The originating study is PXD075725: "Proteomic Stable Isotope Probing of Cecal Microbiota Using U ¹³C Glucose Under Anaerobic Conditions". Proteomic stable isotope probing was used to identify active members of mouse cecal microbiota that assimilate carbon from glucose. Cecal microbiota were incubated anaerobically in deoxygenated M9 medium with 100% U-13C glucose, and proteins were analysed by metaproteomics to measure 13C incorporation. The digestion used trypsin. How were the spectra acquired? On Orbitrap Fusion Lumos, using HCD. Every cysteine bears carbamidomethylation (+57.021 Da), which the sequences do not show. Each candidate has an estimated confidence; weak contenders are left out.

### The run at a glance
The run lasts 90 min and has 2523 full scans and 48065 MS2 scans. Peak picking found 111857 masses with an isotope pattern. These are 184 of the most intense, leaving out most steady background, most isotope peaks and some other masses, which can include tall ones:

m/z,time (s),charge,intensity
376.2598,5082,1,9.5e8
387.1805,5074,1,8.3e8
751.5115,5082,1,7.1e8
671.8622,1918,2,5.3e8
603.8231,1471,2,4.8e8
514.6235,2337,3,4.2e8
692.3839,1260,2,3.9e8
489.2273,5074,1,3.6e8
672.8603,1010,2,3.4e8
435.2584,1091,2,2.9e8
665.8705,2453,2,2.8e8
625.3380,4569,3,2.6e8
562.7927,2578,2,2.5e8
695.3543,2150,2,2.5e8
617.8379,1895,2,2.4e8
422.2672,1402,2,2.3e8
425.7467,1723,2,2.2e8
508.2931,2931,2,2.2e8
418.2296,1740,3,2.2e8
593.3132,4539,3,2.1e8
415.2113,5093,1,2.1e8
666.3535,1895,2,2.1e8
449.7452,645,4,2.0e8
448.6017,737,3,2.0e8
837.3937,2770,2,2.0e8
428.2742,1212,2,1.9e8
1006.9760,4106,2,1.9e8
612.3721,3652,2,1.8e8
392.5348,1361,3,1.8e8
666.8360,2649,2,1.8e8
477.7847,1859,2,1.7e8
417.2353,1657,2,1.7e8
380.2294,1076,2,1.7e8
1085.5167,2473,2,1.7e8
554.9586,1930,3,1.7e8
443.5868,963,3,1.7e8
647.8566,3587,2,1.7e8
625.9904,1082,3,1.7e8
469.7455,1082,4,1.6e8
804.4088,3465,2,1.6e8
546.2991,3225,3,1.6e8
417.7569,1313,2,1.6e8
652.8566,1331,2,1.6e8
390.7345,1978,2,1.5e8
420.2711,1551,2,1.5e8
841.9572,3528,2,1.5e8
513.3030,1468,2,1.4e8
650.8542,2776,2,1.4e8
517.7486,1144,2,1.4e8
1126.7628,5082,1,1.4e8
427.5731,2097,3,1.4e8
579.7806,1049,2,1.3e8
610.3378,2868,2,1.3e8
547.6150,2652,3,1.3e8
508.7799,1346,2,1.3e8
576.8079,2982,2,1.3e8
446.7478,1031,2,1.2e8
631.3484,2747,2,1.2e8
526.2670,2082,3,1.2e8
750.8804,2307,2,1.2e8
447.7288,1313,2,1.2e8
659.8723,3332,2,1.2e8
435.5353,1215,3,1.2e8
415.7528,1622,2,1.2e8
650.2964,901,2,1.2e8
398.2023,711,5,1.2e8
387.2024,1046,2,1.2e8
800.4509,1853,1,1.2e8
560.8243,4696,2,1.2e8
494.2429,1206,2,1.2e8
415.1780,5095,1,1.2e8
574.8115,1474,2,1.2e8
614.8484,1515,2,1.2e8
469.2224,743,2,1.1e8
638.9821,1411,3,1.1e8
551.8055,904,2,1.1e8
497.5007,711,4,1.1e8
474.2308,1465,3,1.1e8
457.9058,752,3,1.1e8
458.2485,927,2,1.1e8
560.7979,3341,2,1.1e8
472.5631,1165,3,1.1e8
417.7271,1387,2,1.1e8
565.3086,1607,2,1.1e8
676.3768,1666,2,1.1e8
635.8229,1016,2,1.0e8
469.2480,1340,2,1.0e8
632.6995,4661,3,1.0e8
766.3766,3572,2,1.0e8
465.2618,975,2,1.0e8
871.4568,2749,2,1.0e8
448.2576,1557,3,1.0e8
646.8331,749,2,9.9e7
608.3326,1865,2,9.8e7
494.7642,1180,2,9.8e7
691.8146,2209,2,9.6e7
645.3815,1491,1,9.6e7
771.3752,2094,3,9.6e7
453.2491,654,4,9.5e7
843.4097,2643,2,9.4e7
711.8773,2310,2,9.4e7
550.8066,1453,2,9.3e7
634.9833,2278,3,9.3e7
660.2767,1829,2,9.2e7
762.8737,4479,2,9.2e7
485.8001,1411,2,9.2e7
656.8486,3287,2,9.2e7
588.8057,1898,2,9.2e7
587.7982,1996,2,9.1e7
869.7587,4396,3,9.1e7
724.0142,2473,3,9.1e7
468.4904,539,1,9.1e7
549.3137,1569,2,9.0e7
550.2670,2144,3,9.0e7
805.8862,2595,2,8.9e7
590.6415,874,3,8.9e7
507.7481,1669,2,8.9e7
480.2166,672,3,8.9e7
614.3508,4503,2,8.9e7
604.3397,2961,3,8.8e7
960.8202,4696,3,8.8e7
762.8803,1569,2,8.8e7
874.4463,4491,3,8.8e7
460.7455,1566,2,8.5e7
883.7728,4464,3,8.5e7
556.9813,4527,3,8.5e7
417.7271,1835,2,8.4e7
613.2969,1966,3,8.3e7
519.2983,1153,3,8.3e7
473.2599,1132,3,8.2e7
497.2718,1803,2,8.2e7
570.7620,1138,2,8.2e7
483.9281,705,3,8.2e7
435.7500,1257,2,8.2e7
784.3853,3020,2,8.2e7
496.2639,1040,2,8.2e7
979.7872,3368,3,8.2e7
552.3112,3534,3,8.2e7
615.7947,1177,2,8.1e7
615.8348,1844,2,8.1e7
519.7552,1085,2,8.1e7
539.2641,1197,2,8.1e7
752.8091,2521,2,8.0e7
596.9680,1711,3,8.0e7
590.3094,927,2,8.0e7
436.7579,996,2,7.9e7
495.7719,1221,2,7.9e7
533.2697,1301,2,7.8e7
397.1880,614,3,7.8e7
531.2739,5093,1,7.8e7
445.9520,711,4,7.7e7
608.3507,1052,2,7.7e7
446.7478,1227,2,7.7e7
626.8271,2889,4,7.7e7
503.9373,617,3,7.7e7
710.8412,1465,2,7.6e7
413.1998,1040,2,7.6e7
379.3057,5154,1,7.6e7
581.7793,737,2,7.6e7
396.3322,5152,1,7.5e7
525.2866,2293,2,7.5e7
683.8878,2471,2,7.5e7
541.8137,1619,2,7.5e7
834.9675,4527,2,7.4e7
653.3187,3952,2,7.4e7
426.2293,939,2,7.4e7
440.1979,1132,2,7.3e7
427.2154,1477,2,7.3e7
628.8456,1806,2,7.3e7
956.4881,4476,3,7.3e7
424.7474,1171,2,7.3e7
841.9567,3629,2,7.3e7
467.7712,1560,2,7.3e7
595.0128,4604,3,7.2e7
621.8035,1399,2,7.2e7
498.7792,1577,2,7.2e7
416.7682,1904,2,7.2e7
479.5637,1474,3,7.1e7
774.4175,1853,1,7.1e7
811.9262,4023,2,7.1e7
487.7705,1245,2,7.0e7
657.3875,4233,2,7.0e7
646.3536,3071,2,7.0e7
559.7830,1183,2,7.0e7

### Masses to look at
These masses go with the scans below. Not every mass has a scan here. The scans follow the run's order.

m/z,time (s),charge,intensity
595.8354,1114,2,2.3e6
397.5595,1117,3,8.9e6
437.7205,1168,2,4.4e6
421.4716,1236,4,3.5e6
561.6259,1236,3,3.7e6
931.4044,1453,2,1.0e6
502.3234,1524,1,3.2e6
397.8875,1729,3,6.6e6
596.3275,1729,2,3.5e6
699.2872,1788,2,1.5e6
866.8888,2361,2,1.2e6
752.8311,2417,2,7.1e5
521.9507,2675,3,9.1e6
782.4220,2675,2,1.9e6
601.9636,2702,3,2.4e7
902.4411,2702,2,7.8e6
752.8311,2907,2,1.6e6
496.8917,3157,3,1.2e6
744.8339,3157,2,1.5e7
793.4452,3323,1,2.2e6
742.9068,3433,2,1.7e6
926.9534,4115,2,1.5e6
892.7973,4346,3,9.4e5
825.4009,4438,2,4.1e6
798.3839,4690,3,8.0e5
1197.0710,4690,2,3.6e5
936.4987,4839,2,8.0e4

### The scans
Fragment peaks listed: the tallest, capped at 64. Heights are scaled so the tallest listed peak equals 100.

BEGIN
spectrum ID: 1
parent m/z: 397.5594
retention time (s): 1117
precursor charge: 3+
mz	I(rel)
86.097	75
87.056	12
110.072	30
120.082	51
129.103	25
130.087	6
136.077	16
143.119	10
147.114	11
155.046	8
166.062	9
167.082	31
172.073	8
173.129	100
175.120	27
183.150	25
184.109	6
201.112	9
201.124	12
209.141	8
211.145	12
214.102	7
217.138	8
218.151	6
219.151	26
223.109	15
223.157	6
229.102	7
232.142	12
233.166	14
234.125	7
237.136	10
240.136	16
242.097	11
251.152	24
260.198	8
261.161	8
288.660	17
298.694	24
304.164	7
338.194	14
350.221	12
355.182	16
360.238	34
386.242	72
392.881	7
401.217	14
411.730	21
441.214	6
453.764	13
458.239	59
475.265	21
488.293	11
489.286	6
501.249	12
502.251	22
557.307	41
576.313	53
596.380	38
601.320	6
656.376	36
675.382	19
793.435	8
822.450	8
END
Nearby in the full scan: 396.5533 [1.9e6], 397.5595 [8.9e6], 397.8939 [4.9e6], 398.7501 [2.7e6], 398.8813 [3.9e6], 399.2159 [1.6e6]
Interpreted peaks: 175.12 = y1 | 304.16 = y2 | 401.22 = y3 | 201.11 = y3++ | 458.24 = y4 | 557.31 = y5 | 656.38 = y6 | 793.44 = y7 | 453.76 = y8++ | 172.07 = b2 | 441.21 = y4-NH3 | 155.05 = b2-NH3 | 87.06 = a1 | 350.22 = IHV internal | 86.10 = imm(L/I) | 110.07 = imm(H)
Candidate peptides:
1) NGIIHVVGPER 99%

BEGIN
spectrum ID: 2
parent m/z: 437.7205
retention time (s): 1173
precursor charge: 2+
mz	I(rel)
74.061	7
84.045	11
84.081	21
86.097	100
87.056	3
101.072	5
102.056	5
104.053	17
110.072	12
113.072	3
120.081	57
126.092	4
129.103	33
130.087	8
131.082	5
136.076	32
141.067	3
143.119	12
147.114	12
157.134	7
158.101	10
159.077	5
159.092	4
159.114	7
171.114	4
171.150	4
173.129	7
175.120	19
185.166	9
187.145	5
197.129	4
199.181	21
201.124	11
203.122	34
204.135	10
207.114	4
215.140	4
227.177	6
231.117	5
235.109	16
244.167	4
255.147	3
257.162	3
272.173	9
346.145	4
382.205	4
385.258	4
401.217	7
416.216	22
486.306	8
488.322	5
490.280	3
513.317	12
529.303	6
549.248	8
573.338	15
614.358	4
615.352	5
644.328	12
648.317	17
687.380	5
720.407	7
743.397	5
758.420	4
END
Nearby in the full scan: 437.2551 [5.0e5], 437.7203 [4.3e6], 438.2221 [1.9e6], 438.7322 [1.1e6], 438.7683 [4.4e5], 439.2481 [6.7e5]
Interpreted peaks: 147.11 = y1 | 204.14 = y2 | 416.22 = y4 | 529.30 = y5 | 644.33 = y6 | 743.40 = y7 | 231.12 = b2 | 346.15 = b3 | 129.10 = y1-H2O | 130.09 = y1-NH3 | 203.12 = a2 | 84.08 = imm(K-NH3) | 86.10 = imm(L/I) | 104.05 = imm(M)
Candidate peptides:
1) MVDLPDGK 99%

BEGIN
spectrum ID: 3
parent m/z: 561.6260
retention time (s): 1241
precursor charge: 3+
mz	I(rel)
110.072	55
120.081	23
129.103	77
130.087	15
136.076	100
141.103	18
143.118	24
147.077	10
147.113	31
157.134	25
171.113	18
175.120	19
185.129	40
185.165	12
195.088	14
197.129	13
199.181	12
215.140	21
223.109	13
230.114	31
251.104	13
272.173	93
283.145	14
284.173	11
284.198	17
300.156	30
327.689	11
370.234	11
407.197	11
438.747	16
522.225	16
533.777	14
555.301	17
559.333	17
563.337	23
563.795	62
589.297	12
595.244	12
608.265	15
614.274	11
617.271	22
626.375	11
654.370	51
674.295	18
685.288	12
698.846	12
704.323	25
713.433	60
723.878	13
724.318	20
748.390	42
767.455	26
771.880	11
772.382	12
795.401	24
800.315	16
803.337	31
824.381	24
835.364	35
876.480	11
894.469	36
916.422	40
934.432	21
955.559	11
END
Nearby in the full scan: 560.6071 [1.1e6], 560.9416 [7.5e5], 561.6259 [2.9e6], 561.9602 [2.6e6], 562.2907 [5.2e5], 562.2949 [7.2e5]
Interpreted peaks: 147.11 = y1 | 284.17 = y2 | 674.30 = y5 | 803.34 = y6 | 916.42 = y7 | 555.30 = b5 | 654.37 = b6 | 327.69 = b6++ | 767.46 = b7 | 129.10 = y1-H2O | 130.09 = y1-NH3 | 626.38 = a6 | 110.07 = imm(H)
Candidate peptides:
1) GNRVQVILECTEHK 99%

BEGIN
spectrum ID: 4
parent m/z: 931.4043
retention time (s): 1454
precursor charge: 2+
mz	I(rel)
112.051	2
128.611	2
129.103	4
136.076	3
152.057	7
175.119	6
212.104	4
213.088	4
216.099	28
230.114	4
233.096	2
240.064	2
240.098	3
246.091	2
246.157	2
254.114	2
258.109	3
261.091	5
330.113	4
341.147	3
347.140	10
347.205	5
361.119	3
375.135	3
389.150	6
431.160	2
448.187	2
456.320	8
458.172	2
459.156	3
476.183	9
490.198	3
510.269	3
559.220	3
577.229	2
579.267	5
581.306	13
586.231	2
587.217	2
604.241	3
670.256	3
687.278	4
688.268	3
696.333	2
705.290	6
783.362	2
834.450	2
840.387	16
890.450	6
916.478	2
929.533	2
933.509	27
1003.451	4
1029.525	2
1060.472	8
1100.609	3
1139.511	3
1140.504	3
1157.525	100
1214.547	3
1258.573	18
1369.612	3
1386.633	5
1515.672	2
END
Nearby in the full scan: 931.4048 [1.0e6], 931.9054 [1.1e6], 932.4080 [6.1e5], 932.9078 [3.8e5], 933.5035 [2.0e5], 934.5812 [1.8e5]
Interpreted peaks: 175.12 = y1 | 246.16 = y2 | 347.21 = y3 | 510.27 = y4 | 581.31 = y5 | 696.33 = y6 | 783.36 = y7 | 840.39 = y8 | 1003.45 = y9 | 1060.47 = y10 | 1157.53 = y11 | 579.27 = y11++ | 1258.57 = y12 | 1386.63 = y13 | 1515.67 = y14 | 216.10 = b2 | 347.14 = b3 | 476.18 = b4 | 604.24 = b5 | 705.29 = b6 | 1139.51 = y11-H2O | 1140.50 = y11-NH3 | 1369.61 = y13-NH3 | 330.11 = b3-NH3 | 458.17 = b4-H2O | 459.16 = b4-NH3 | 586.23 = b5-H2O | 587.22 = b5-NH3 | 687.28 = b6-H2O | 688.27 = b6-NH3 | 448.19 = a4 | 212.10 = QT-H2O internal | 230.11 = QT internal | 233.10 = ME-CO internal | 240.10 = EQ-H2O internal | 246.09 = NM internal | 258.11 = EQ internal | 261.09 = ME internal | 375.14 = NME internal | 389.15 = MEQ internal | 490.20 = MEQT internal | 577.23 = PGYGSD internal | 136.08 = imm(Y)
Candidate peptides:
1) TNMEQTPGYGSDAYTAR 99%

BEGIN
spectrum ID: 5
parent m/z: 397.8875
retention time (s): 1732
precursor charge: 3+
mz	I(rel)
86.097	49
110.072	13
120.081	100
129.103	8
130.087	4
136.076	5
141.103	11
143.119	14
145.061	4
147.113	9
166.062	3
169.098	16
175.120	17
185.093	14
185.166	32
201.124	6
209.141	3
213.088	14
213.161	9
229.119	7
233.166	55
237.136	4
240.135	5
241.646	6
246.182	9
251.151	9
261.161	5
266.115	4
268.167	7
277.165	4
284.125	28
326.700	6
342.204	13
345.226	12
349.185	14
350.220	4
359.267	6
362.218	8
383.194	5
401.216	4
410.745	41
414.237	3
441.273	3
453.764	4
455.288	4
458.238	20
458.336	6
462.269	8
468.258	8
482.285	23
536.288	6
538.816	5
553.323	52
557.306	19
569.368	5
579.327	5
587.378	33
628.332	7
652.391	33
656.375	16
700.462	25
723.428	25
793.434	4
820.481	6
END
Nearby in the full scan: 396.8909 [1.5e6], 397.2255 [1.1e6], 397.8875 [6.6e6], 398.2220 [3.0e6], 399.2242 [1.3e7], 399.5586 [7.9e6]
Compared with scan 1, this peptide measures about 0.98 Da heavier. The peaks in common include scan 1's y1, y3, y4, y5, y6, y7 and y8++.
Interpreted peaks: 175.12 = y1 | 401.22 = y3 | 458.24 = y4 | 557.31 = y5 | 656.38 = y6 | 793.43 = y7 | 453.76 = y8++ | 538.82 = y10++ | 536.29 = b5 | 145.06 = a2 | 86.10 = imm(L/I) | 110.07 = imm(H)
Candidate peptides:
1) N[Deamidated]GIIHVVGPER 98%

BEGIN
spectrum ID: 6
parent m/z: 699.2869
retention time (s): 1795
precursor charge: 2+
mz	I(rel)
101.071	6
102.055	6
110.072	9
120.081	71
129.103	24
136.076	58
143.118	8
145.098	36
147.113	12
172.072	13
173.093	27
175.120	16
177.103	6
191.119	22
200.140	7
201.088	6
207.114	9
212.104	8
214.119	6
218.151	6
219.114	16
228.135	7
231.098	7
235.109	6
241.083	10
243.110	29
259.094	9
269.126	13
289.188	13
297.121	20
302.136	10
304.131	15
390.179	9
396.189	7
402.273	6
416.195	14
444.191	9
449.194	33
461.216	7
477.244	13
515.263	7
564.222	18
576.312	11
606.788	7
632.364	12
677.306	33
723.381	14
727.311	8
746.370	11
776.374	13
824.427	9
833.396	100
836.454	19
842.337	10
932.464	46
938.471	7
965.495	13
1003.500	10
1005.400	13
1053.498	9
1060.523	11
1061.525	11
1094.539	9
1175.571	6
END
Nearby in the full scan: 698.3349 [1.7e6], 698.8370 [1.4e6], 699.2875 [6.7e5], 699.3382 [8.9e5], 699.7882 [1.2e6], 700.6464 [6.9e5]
Interpreted peaks: 147.11 = y1 | 727.31 = y6 | 842.34 = y7 | 1005.40 = y8 | 129.10 = y1-H2O | 304.13 = b3-H2O | 120.08 = imm(F) | 136.08 = imm(Y)
Candidate peptides:
1) GTYAYDFCDTGK 90%

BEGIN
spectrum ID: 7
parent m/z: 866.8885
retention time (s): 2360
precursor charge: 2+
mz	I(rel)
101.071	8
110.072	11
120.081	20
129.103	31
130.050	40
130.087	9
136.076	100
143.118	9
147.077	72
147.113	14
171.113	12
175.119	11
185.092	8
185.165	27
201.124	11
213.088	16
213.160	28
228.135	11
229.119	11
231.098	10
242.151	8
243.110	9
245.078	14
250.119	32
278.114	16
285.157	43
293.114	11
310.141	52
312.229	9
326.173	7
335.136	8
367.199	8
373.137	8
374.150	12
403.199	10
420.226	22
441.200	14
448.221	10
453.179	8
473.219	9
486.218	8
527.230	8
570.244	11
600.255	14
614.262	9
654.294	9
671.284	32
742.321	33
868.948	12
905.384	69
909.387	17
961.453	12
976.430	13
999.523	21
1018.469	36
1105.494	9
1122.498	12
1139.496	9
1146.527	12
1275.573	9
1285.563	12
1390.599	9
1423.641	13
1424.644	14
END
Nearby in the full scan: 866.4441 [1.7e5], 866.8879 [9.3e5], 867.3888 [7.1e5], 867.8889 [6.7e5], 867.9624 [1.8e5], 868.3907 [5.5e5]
Interpreted peaks: 147.08 = y1 | 310.14 = y2 | 909.39 = y8 | 1122.50 = y10 | 1285.56 = y11 | 171.11 = b2 | 285.16 = b3 | 448.22 = b4 | 961.45 = b8 | 1018.47 = b9 | 1423.64 = b13 | 130.05 = y1-NH3 | 293.11 = y2-NH3 | 143.12 = a2 | 420.23 = a4 | 250.12 = NY-CO internal | 278.11 = NY internal | 335.14 = GNY internal | 101.07 = imm(Q) | 110.07 = imm(H) | 120.08 = imm(F) | 136.08 = imm(Y) | 1424.64 = b13 isotope
Candidate peptides:
1) LGNYYNVHGSGFNYQ 99%

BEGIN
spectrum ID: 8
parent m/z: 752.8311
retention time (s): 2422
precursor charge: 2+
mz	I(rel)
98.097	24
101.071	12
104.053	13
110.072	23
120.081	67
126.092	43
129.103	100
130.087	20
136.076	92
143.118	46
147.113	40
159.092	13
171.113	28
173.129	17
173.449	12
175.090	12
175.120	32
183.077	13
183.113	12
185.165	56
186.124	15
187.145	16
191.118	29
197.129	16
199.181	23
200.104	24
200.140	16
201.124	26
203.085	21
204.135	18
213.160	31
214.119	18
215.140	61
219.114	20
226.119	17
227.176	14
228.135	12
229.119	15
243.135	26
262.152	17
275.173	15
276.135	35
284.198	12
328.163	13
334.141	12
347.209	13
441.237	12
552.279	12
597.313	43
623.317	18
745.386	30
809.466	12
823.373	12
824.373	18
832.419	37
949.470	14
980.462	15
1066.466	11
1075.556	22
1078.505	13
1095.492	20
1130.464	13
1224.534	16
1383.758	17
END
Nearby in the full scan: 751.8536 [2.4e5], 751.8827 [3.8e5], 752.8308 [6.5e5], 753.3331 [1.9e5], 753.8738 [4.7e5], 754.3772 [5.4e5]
Interpreted peaks: 175.12 = y1 | 1130.46 = y10 | 219.11 = b2 | 276.14 = b3 | 1066.47 = y10-CH4SO | 191.12 = a2 | 104.05 = imm(M) | 120.08 = imm(F) | 136.08 = imm(Y)
Candidate peptides:
1) AFGVM[Oxidation]DEAAGMAYR 65%
2) AFGVMDEAAGM[Oxidation]AYR 25%

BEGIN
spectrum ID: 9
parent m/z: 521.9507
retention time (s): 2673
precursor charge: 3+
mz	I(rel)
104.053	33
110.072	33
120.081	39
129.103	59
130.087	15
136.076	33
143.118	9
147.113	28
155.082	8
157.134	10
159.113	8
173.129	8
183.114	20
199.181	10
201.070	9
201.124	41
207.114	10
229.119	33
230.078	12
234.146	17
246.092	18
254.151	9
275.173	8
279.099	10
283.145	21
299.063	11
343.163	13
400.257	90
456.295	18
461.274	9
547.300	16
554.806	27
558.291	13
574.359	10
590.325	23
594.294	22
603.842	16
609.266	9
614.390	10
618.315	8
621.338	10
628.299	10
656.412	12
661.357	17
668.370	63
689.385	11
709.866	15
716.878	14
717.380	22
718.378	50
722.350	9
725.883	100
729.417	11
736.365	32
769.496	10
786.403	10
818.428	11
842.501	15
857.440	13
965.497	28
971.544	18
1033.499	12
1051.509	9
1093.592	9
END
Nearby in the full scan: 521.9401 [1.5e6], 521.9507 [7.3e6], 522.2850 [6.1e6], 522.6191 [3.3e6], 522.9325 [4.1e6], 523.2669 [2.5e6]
Interpreted peaks: 147.11 = y1 | 400.26 = y4 | 614.39 = y6 | 729.42 = y7 | 842.50 = y8 | 971.54 = y9 | 554.81 = y10++ | 590.33 = y11++ | 668.37 = y13++ | 725.88 = y14++ | 229.12 = b2 | 722.35 = b7 | 1051.51 = b10 | 129.10 = y1-H2O | 130.09 = y1-NH3 | 716.88 = y14-H2O++ | 1033.50 = b10-H2O | 201.12 = a2 | 155.08 = PG internal | 254.15 = PGV internal | 343.16 = DGVA internal | 110.07 = imm(H) | 717.38 = y14-H2O++ isotope
Candidate peptides:
1) IDGVAHELDTIPGVK 99%
Probably co-isolated: MNDIKFEDLNLSK/3 at m/z 522.93, with 234.15 = y2 | 246.09 = b2 | 461.27 = y4 | 574.36 = y5 | 689.39 = y6 | 818.43 = y7 | 965.50 = y8 | 1093.59 = y9

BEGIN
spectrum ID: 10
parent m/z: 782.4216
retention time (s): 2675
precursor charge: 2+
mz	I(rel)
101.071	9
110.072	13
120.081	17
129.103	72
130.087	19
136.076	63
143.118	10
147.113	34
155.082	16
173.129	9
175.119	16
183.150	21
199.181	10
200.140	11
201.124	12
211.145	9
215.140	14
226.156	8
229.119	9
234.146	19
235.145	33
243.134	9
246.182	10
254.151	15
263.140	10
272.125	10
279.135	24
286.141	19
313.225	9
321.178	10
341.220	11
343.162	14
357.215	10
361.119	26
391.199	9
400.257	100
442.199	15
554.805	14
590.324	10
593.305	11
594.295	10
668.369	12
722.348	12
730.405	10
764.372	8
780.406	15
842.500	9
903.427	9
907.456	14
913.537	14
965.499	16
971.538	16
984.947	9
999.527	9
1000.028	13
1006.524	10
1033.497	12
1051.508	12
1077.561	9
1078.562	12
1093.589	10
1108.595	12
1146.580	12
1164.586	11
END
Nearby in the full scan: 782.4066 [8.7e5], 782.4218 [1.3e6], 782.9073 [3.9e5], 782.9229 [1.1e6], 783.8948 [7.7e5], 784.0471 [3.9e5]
The same neutral mass as scan 9, in a different charge state and at about the same time. The peaks in common include that scan's b10, y1, y4, y8, y9, y10++, y11++ and y13++.
Interpreted peaks: 147.11 = y1 | 246.18 = y2 | 400.26 = y4 | 842.50 = y8 | 971.54 = y9 | 1108.60 = y10 | 554.81 = y10++ | 590.32 = y11++ | 668.37 = y13++ | 229.12 = b2 | 286.14 = b3 | 593.31 = b6 | 722.35 = b7 | 1051.51 = b10 | 1164.59 = b11 | 129.10 = y1-H2O | 130.09 = y1-NH3 | 1033.50 = b10-H2O | 1146.58 = b11-H2O | 201.12 = a2 | 254.15 = PGV internal | 272.13 = DGV internal | 343.16 = DGVA internal | 110.07 = imm(H)
Candidate peptides:
1) IDGVAHELDTIPGVK 99%

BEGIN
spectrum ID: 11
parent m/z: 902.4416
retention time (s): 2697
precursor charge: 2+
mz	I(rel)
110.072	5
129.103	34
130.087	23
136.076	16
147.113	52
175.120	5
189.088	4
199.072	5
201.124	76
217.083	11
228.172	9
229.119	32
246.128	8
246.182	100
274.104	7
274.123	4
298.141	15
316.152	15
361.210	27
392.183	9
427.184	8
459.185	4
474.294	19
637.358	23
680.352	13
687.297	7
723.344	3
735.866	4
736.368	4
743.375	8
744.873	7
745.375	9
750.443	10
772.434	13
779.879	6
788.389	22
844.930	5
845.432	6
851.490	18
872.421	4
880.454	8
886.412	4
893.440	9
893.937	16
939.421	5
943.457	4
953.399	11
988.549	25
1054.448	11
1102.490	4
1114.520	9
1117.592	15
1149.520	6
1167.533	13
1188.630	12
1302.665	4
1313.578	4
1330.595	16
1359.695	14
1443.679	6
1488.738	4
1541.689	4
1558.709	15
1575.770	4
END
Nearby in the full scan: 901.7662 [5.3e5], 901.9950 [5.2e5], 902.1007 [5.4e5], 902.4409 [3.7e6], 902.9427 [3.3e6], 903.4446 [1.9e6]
Interpreted peaks: 147.11 = y1 | 246.18 = y2 | 361.21 = y3 | 474.29 = y4 | 637.36 = y5 | 750.44 = y6 | 851.49 = y7 | 988.55 = y8 | 1117.59 = y9 | 1188.63 = y10 | 1302.67 = y11 | 1359.70 = y12 | 680.35 = y12++ | 1488.74 = y13 | 744.87 = y13++ | 1575.77 = y14 | 788.39 = y14++ | 844.93 = y15++ | 229.12 = b2 | 316.15 = b3 | 687.30 = b7 | 953.40 = b9 | 1054.45 = b10 | 1167.53 = b11 | 1330.60 = b12 | 1443.68 = b13 | 1558.71 = b14 | 129.10 = y1-H2O | 130.09 = y1-NH3 | 228.17 = y2-H2O | 735.87 = y13-H2O++ | 779.88 = y14-NH3++ | 298.14 = b3-H2O | 427.18 = b4-H2O | 1149.52 = b11-H2O | 1313.58 = b12-NH3 | 1541.69 = b14-NH3 | 201.12 = a2 | 893.44 = p-H2O++ | 893.94 = p-NH3++ | 189.09 = SE-CO internal | 199.07 = SE-H2O internal | 217.08 = SE internal | 274.10 = SEG internal | 392.18 = YLD internal | 110.07 = imm(H) | 136.08 = imm(Y) | 736.37 = y13-H2O++ isotope | 745.38 = y13++ isotope | 845.43 = y15++ isotope
Candidate peptides:
1) DLSEGNAEHTLYLDVK 99%

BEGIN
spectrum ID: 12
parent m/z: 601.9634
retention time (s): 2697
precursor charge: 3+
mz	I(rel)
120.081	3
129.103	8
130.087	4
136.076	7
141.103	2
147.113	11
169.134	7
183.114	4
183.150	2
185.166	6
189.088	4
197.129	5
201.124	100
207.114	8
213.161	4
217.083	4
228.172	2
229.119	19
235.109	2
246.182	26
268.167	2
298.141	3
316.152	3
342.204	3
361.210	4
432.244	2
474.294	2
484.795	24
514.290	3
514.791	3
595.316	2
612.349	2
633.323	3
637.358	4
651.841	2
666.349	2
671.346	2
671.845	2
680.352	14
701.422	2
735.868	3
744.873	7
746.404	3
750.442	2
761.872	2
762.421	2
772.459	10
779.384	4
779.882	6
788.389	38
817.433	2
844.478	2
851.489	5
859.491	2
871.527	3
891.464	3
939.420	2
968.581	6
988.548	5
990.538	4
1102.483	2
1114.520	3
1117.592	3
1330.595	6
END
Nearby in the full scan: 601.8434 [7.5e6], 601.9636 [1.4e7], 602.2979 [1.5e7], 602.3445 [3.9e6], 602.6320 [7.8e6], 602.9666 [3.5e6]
Same neutral mass as scan 11, at another charge and at about the same time. Recurring here: scan 11's y5, y6, y7, y8, y9, y12++, y13++ and y14++.
Interpreted peaks: 147.11 = y1 | 246.18 = y2 | 361.21 = y3 | 474.29 = y4 | 637.36 = y5 | 750.44 = y6 | 851.49 = y7 | 988.55 = y8 | 1117.59 = y9 | 651.84 = y11++ | 680.35 = y12++ | 744.87 = y13++ | 788.39 = y14++ | 229.12 = b2 | 316.15 = b3 | 1330.60 = b12 | 129.10 = y1-H2O | 130.09 = y1-NH3 | 228.17 = y2-H2O | 671.35 = y12-H2O++ | 671.85 = y12-NH3++ | 735.87 = y13-H2O++ | 779.38 = y14-H2O++ | 779.88 = y14-NH3++ | 298.14 = b3-H2O | 201.12 = a2 | 189.09 = SE-CO internal | 217.08 = SE internal | 136.08 = imm(Y)
Candidate peptides:
1) DLSEGNAEHTLYLDVK 99%
Probably co-isolated: AYPVAEAVALAK/2 at m/z 601.84, with 235.11 = b2 | 701.42 = y7 | 772.46 = y8 | 871.53 = y9 | 968.58 = y10

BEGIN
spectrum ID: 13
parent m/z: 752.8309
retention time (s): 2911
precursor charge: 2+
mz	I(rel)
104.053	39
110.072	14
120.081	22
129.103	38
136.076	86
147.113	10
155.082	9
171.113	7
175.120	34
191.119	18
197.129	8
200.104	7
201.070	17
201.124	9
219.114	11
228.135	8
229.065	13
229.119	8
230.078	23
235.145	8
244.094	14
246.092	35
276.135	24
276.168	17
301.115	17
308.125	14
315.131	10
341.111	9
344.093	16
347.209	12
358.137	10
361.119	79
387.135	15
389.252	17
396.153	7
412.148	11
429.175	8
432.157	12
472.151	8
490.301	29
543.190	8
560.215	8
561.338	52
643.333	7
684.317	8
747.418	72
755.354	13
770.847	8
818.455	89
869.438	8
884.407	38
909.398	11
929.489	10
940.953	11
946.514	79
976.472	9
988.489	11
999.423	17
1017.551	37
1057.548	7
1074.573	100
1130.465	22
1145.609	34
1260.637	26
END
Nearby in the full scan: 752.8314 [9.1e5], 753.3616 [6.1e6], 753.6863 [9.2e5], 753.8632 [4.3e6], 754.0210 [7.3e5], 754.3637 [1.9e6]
Interpreted peaks: 175.12 = y1 | 684.32 = y6 | 755.35 = y7 | 999.42 = y9 | 1130.47 = y10 | 219.11 = b2 | 276.14 = b3 | 191.12 = a2 | 200.10 = AAG internal | 104.05 = imm(M) | 120.08 = imm(F) | 136.08 = imm(Y)
Candidate peptides:
1) AFGVMDEAAGM[Oxidation]AYR 99%
Probably co-isolated: MNDAGAQAWATLTR/2 at m/z 753.36, with 246.09 = b2 | 276.17 = y2 | 361.12 = b3 | 389.25 = y3 | 432.16 = b4 | 490.30 = y4 | 560.22 = b6 | 561.34 = y5 | 747.42 = y6 | 818.46 = y7 | 946.51 = y8 | 1017.55 = y9 | 1074.57 = y10 | 1145.61 = y11 | 1260.64 = y12

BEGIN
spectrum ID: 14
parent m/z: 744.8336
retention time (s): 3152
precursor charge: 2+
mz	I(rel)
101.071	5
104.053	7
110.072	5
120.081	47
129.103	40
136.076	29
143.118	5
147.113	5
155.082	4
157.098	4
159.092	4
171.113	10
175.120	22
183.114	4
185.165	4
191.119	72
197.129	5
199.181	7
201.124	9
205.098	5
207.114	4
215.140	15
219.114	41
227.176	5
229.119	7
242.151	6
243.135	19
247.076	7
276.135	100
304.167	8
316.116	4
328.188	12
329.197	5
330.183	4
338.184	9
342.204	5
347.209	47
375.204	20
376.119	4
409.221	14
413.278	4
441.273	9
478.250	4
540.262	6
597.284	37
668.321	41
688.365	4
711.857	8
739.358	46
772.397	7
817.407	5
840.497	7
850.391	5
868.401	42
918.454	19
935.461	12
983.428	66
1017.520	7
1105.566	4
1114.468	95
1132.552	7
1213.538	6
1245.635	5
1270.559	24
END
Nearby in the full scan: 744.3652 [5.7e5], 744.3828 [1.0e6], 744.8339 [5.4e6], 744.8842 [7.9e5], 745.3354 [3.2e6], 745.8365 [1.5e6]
Relative to scan 13, the neutral mass is about 15.99 Da lighter. The peaks in common include scan 13's b2, b3 and y1. Moved by the same mass: that scan's y6 to 668.32, y7 to 739.36, y9 to 983.43, y10 to 1114.47.
Interpreted peaks: 175.12 = y1 | 338.18 = y2 | 409.22 = y3 | 540.26 = y4 | 597.28 = y5 | 668.32 = y6 | 739.36 = y7 | 868.40 = y8 | 983.43 = y9 | 1114.47 = y10 | 1213.54 = y11 | 1270.56 = y12 | 219.11 = b2 | 276.14 = b3 | 375.20 = b4 | 850.39 = y8-H2O | 191.12 = a2 | 347.21 = a4 | 129.10 = GV-CO internal | 157.10 = GV internal | 205.10 = FG internal | 247.08 = MD internal | 304.17 = FGV internal | 316.12 = DEA internal | 376.12 = MDE internal | 104.05 = imm(M) | 120.08 = imm(F) | 136.08 = imm(Y)
Candidate peptides:
1) AFGVMDEAAGMAYR 99%

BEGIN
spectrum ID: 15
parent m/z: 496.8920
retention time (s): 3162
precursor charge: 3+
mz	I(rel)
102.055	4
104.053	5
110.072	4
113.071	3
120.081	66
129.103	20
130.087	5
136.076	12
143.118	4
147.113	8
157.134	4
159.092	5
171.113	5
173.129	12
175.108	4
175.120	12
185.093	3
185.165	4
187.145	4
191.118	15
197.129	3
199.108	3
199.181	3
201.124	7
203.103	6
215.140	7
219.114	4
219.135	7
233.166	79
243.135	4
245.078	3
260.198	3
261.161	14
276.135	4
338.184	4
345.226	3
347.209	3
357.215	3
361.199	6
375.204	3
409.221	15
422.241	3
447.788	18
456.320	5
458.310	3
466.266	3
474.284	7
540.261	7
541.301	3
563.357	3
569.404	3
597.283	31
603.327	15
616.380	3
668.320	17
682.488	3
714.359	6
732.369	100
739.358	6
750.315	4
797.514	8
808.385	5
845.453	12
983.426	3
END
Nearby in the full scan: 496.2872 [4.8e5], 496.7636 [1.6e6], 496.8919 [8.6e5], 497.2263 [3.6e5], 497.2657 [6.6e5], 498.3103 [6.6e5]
Same neutral mass as scan 14, in a different charge state and at about the same time. The peaks in common include that scan's y1, y2, y3, y4, y5, y6, y7 and y9.
Interpreted peaks: 175.12 = y1 | 338.18 = y2 | 409.22 = y3 | 540.26 = y4 | 597.28 = y5 | 668.32 = y6 | 739.36 = y7 | 983.43 = y9 | 219.11 = b2 | 276.14 = b3 | 375.20 = b4 | 750.32 = b7 | 191.12 = a2 | 347.21 = a4 | 102.06 = imm(E) | 104.05 = imm(M) | 120.08 = imm(F) | 136.08 = imm(Y)
Candidate peptides:
1) AFGVMDEAAGMAYR 99%

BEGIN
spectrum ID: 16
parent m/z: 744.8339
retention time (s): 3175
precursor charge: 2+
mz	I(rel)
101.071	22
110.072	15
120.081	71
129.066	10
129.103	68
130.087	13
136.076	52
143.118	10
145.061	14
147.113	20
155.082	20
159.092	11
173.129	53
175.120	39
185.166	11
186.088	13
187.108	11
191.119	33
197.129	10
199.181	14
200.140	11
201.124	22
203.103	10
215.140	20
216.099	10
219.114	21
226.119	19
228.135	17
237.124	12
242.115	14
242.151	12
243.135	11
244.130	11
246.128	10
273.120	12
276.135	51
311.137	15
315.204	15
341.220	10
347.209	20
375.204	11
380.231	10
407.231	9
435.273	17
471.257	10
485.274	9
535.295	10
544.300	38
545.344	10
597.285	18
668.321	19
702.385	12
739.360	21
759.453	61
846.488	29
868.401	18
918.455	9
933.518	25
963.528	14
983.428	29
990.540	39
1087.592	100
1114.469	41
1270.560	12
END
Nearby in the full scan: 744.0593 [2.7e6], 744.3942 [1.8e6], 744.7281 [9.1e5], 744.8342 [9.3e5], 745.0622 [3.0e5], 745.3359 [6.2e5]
The same precursor as scan 14 and at about the same time. Recurring here: scan 14's y1, y5, y6, y7, y8, y9, y10 and y12.
Interpreted peaks: 175.12 = y1 | 597.29 = y5 | 668.32 = y6 | 739.36 = y7 | 868.40 = y8 | 983.43 = y9 | 1114.47 = y10 | 1270.56 = y12 | 219.11 = b2 | 276.14 = b3 | 375.20 = b4 | 191.12 = a2 | 347.21 = a4 | 120.08 = imm(F) | 136.08 = imm(Y)
Candidate peptides:
1) AFGVMDEAAGMAYR 99%

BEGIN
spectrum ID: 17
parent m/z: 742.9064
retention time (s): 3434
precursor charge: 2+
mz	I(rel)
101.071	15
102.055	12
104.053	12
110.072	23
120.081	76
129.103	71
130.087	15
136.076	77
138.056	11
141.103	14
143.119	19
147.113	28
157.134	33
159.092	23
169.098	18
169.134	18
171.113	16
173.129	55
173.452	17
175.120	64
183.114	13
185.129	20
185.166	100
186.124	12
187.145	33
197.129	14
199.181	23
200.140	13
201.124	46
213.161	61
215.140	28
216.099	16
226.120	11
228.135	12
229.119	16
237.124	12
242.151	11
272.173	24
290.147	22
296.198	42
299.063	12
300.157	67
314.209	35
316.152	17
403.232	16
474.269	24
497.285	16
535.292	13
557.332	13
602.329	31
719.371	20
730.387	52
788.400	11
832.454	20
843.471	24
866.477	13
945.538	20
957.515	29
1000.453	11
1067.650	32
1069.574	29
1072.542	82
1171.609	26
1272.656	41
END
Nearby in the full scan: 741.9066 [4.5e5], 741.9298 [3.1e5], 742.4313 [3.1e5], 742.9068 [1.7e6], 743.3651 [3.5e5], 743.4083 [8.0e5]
Interpreted peaks: 175.12 = y1 | 290.15 = y2 | 403.23 = y3 | 474.27 = y4 | 602.33 = y5 | 730.39 = y6 | 843.47 = y7 | 957.52 = y8 | 1072.54 = y9 | 1171.61 = y10 | 1272.66 = y11 | 213.16 = b2 | 314.21 = b3 | 296.20 = b3-H2O | 185.17 = a2 | 300.16 = ALD internal | 316.15 = TVD internal | 101.07 = imm(Q)
Candidate peptides:
1) VLTVDNLQQALDR 99%

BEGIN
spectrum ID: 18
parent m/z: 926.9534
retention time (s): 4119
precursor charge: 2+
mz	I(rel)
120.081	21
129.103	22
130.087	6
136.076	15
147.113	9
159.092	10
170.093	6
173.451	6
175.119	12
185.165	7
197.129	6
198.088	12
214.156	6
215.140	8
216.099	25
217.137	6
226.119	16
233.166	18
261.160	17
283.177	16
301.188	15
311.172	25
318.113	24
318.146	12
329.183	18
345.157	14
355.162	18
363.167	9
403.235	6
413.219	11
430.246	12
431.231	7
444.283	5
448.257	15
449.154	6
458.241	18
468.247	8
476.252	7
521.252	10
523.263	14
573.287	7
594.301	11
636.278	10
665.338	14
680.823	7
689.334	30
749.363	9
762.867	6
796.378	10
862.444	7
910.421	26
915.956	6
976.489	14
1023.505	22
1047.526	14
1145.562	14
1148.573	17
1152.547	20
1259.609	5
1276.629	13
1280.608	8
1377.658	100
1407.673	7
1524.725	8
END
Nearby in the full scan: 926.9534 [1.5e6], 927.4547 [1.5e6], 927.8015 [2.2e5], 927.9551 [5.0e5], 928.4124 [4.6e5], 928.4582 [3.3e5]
Interpreted peaks: 175.12 = y1 | 523.26 = y4 | 594.30 = y5 | 665.34 = y6 | 796.38 = y7 | 910.42 = y8 | 1023.51 = y9 | 1152.55 = y10 | 1280.61 = y11 | 1377.66 = y12 | 689.33 = y12++ | 1524.73 = y13 | 762.87 = y13++ | 216.10 = b3 | 329.18 = b4 | 476.25 = b5 | 1259.61 = b12 | 680.82 = y12-NH3++ | 198.09 = b3-H2O | 311.17 = b4-H2O | 458.24 = b5-H2O | 301.19 = a4 | 448.26 = a5 | 197.13 = TL-H2O internal | 215.14 = TL internal | 226.12 = PQ internal | 233.17 = LF-CO internal | 261.16 = LF internal | 355.16 = PQE internal | 468.25 = PQEI internal | 120.08 = imm(F)
Candidate peptides:
1) GGTLFPQEINMAASFNR 99%

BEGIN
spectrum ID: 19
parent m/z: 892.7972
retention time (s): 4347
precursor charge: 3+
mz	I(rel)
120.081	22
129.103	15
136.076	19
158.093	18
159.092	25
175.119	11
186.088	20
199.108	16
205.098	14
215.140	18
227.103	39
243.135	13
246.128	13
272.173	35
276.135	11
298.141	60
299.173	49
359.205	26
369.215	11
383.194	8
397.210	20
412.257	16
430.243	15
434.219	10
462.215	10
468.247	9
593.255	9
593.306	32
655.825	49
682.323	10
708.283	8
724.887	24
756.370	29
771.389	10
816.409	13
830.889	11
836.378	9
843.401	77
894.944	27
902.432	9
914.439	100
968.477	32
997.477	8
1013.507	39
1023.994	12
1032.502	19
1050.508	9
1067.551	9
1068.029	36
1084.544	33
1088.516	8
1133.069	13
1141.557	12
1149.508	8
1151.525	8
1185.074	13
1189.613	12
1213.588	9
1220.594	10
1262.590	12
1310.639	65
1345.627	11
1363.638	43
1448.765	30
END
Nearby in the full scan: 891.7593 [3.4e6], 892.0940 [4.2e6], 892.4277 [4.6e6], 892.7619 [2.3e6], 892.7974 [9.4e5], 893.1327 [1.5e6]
Interpreted peaks: 1448.77 = y13 | 724.89 = y13++ | 1067.55 = y19++ | 1133.07 = y20++ | 1189.61 = y21++ | 186.09 = b2 | 299.17 = b3 | 412.26 = b4 | 129.10 = y1-H2O | 158.09 = a2 | 136.08 = imm(Y)
Candidate peptides:
1) NAILMQDTVIEPGVDAEYIITDKK 60%

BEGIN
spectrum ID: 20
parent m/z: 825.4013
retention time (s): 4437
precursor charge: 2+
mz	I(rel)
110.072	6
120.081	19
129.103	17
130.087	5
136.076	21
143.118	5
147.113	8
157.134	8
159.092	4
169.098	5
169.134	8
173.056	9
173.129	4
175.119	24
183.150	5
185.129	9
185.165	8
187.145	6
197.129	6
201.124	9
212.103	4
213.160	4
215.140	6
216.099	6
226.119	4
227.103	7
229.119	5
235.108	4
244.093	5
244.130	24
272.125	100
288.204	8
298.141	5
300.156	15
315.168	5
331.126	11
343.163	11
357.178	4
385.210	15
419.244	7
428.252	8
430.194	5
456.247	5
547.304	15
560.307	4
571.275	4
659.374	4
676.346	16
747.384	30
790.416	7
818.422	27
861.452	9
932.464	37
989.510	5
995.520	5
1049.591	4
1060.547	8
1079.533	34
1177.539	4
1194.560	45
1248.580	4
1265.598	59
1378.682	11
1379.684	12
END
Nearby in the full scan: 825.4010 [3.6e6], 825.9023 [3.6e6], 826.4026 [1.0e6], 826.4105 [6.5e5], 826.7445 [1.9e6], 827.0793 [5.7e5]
Interpreted peaks: 175.12 = y1 | 288.20 = y2 | 419.24 = y3 | 547.30 = y4 | 676.35 = y5 | 747.38 = y6 | 818.42 = y7 | 932.46 = y8 | 1079.53 = y9 | 1194.56 = y10 | 1265.60 = y11 | 1378.68 = y12 | 173.06 = b2 | 272.13 = b3 | 385.21 = b4 | 456.25 = b5 | 571.28 = b6 | 1177.54 = y10-NH3 | 1248.58 = y11-NH3 | 244.13 = a3 | 428.25 = a5 | 157.13 = IA-CO internal | 185.13 = IA internal | 185.17 = VI-CO internal | 213.16 = VI internal | 300.16 = IAD internal | 120.08 = imm(F) | 1379.68 = y12 isotope
Candidate peptides:
1) DGVIADFNAAEQMIR 99%

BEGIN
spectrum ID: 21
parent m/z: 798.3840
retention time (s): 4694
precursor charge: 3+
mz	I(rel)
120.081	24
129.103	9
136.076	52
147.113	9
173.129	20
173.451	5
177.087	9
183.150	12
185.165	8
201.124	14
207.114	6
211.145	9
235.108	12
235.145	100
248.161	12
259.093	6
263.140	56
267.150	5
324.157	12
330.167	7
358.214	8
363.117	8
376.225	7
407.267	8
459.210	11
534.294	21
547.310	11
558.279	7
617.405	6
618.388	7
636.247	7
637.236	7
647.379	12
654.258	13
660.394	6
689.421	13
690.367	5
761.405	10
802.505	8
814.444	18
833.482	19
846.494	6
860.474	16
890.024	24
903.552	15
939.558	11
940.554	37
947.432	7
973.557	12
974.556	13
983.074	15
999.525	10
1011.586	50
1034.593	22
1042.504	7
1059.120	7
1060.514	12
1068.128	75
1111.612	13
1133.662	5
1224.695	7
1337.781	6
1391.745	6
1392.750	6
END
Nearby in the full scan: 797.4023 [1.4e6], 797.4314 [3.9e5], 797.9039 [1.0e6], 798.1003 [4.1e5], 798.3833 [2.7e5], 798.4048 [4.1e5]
Interpreted peaks: 147.11 = y1 | 248.16 = y2 | 690.37 = y6 | 761.41 = y7 | 860.47 = y8 | 973.56 = y9 | 363.12 = b3 | 129.10 = y1-H2O | 136.08 = imm(Y) | 974.56 = y9 isotope
Candidate peptides:
1) MACPDPNYETQLIVAIEEATK 90%

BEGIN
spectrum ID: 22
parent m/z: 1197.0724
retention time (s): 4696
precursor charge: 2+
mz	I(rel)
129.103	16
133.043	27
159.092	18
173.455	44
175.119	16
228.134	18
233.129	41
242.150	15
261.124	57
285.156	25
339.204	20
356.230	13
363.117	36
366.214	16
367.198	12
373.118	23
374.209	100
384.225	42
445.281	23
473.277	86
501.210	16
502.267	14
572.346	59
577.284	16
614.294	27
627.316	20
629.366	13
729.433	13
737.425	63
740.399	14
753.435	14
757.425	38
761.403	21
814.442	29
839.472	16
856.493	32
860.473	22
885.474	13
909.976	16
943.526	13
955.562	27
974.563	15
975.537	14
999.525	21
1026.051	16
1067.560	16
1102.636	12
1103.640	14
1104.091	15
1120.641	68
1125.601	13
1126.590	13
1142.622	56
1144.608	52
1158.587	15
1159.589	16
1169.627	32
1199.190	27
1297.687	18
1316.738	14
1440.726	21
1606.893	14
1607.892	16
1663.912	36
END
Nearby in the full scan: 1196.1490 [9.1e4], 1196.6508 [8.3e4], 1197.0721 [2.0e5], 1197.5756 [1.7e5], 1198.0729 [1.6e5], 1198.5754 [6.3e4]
The same neutral mass as scan 21, at another charge and at about the same time. Shared peaks include scan 21's b3, y7 and y8.
Interpreted peaks: 577.28 = y5 | 761.40 = y7 | 860.47 = y8 | 909.98 = y16++ | 363.12 = b3 | 129.10 = y1-H2O | 955.56 = y9-H2O | 133.04 = imm(C(cam))
Candidate peptides:
1) MACPDPNYETQLIVAIEEATK 90%

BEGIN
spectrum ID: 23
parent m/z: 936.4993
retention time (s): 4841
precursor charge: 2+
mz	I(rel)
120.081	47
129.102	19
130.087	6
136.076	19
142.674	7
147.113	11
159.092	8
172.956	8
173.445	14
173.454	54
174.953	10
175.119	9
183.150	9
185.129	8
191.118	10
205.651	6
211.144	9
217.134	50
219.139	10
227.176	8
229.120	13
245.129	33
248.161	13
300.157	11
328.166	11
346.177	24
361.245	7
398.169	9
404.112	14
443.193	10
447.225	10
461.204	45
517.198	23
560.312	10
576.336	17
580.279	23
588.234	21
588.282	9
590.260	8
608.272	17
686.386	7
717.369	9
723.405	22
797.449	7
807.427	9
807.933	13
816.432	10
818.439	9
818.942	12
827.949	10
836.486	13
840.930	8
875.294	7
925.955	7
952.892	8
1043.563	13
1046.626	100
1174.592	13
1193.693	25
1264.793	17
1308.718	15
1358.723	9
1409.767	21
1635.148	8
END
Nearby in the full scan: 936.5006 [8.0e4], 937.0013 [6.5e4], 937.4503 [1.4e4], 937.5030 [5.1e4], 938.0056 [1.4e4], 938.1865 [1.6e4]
Interpreted peaks: 147.11 = y1 | 248.16 = y2 | 361.25 = y3 | 576.34 = y6 | 723.41 = y7 | 836.49 = y8 | 1046.63 = y10 | 1193.69 = y11 | 1308.72 = y12 | 1409.77 = y13 | 129.10 = y1-H2O | 130.09 = y1-NH3 | 818.44 = y15-H2O++ | 818.94 = y15-NH3++ | 191.12 = a2 | 328.17 = PFT-H2O internal | 346.18 = PFT internal | 461.20 = PFTD internal | 608.27 = PFTDF internal | 120.08 = imm(F)
Candidate peptides:
1) FAPFTDFPIIFGSALTK 99%

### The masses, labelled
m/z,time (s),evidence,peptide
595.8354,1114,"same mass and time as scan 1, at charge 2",NGIIHVVGPER
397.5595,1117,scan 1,NGIIHVVGPER
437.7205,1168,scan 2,MVDLPDGK
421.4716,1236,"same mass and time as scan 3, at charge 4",GNRVQVILECTEHK
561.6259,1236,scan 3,GNRVQVILECTEHK
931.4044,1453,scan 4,TNMEQTPGYGSDAYTAR
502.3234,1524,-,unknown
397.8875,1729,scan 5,N[Deamidated]GIIHVVGPER
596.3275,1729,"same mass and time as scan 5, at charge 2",N[Deamidated]GIIHVVGPER
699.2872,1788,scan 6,GTYAYDFCDTGK
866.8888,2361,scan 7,LGNYYNVHGSGFNYQ
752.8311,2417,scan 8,AFGVM[Oxidation]DEAAGMAYR (site uncertain)
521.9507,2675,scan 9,IDGVAHELDTIPGVK
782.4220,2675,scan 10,IDGVAHELDTIPGVK
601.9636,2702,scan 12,DLSEGNAEHTLYLDVK
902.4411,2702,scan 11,DLSEGNAEHTLYLDVK
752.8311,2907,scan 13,AFGVMDEAAGM[Oxidation]AYR
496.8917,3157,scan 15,AFGVMDEAAGMAYR
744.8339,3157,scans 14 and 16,AFGVMDEAAGMAYR
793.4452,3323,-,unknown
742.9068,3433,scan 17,VLTVDNLQQALDR
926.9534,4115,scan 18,GGTLFPQEINMAASFNR
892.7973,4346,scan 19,NAILMQDTVIEPGVDAEYIITDKK (uncertain)
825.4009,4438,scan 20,DGVIADFNAAEQMIR
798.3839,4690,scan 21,MACPDPNYETQLIVAIEEATK
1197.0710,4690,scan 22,MACPDPNYETQLIVAIEEATK
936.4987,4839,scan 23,FAPFTDFPIIFGSALTK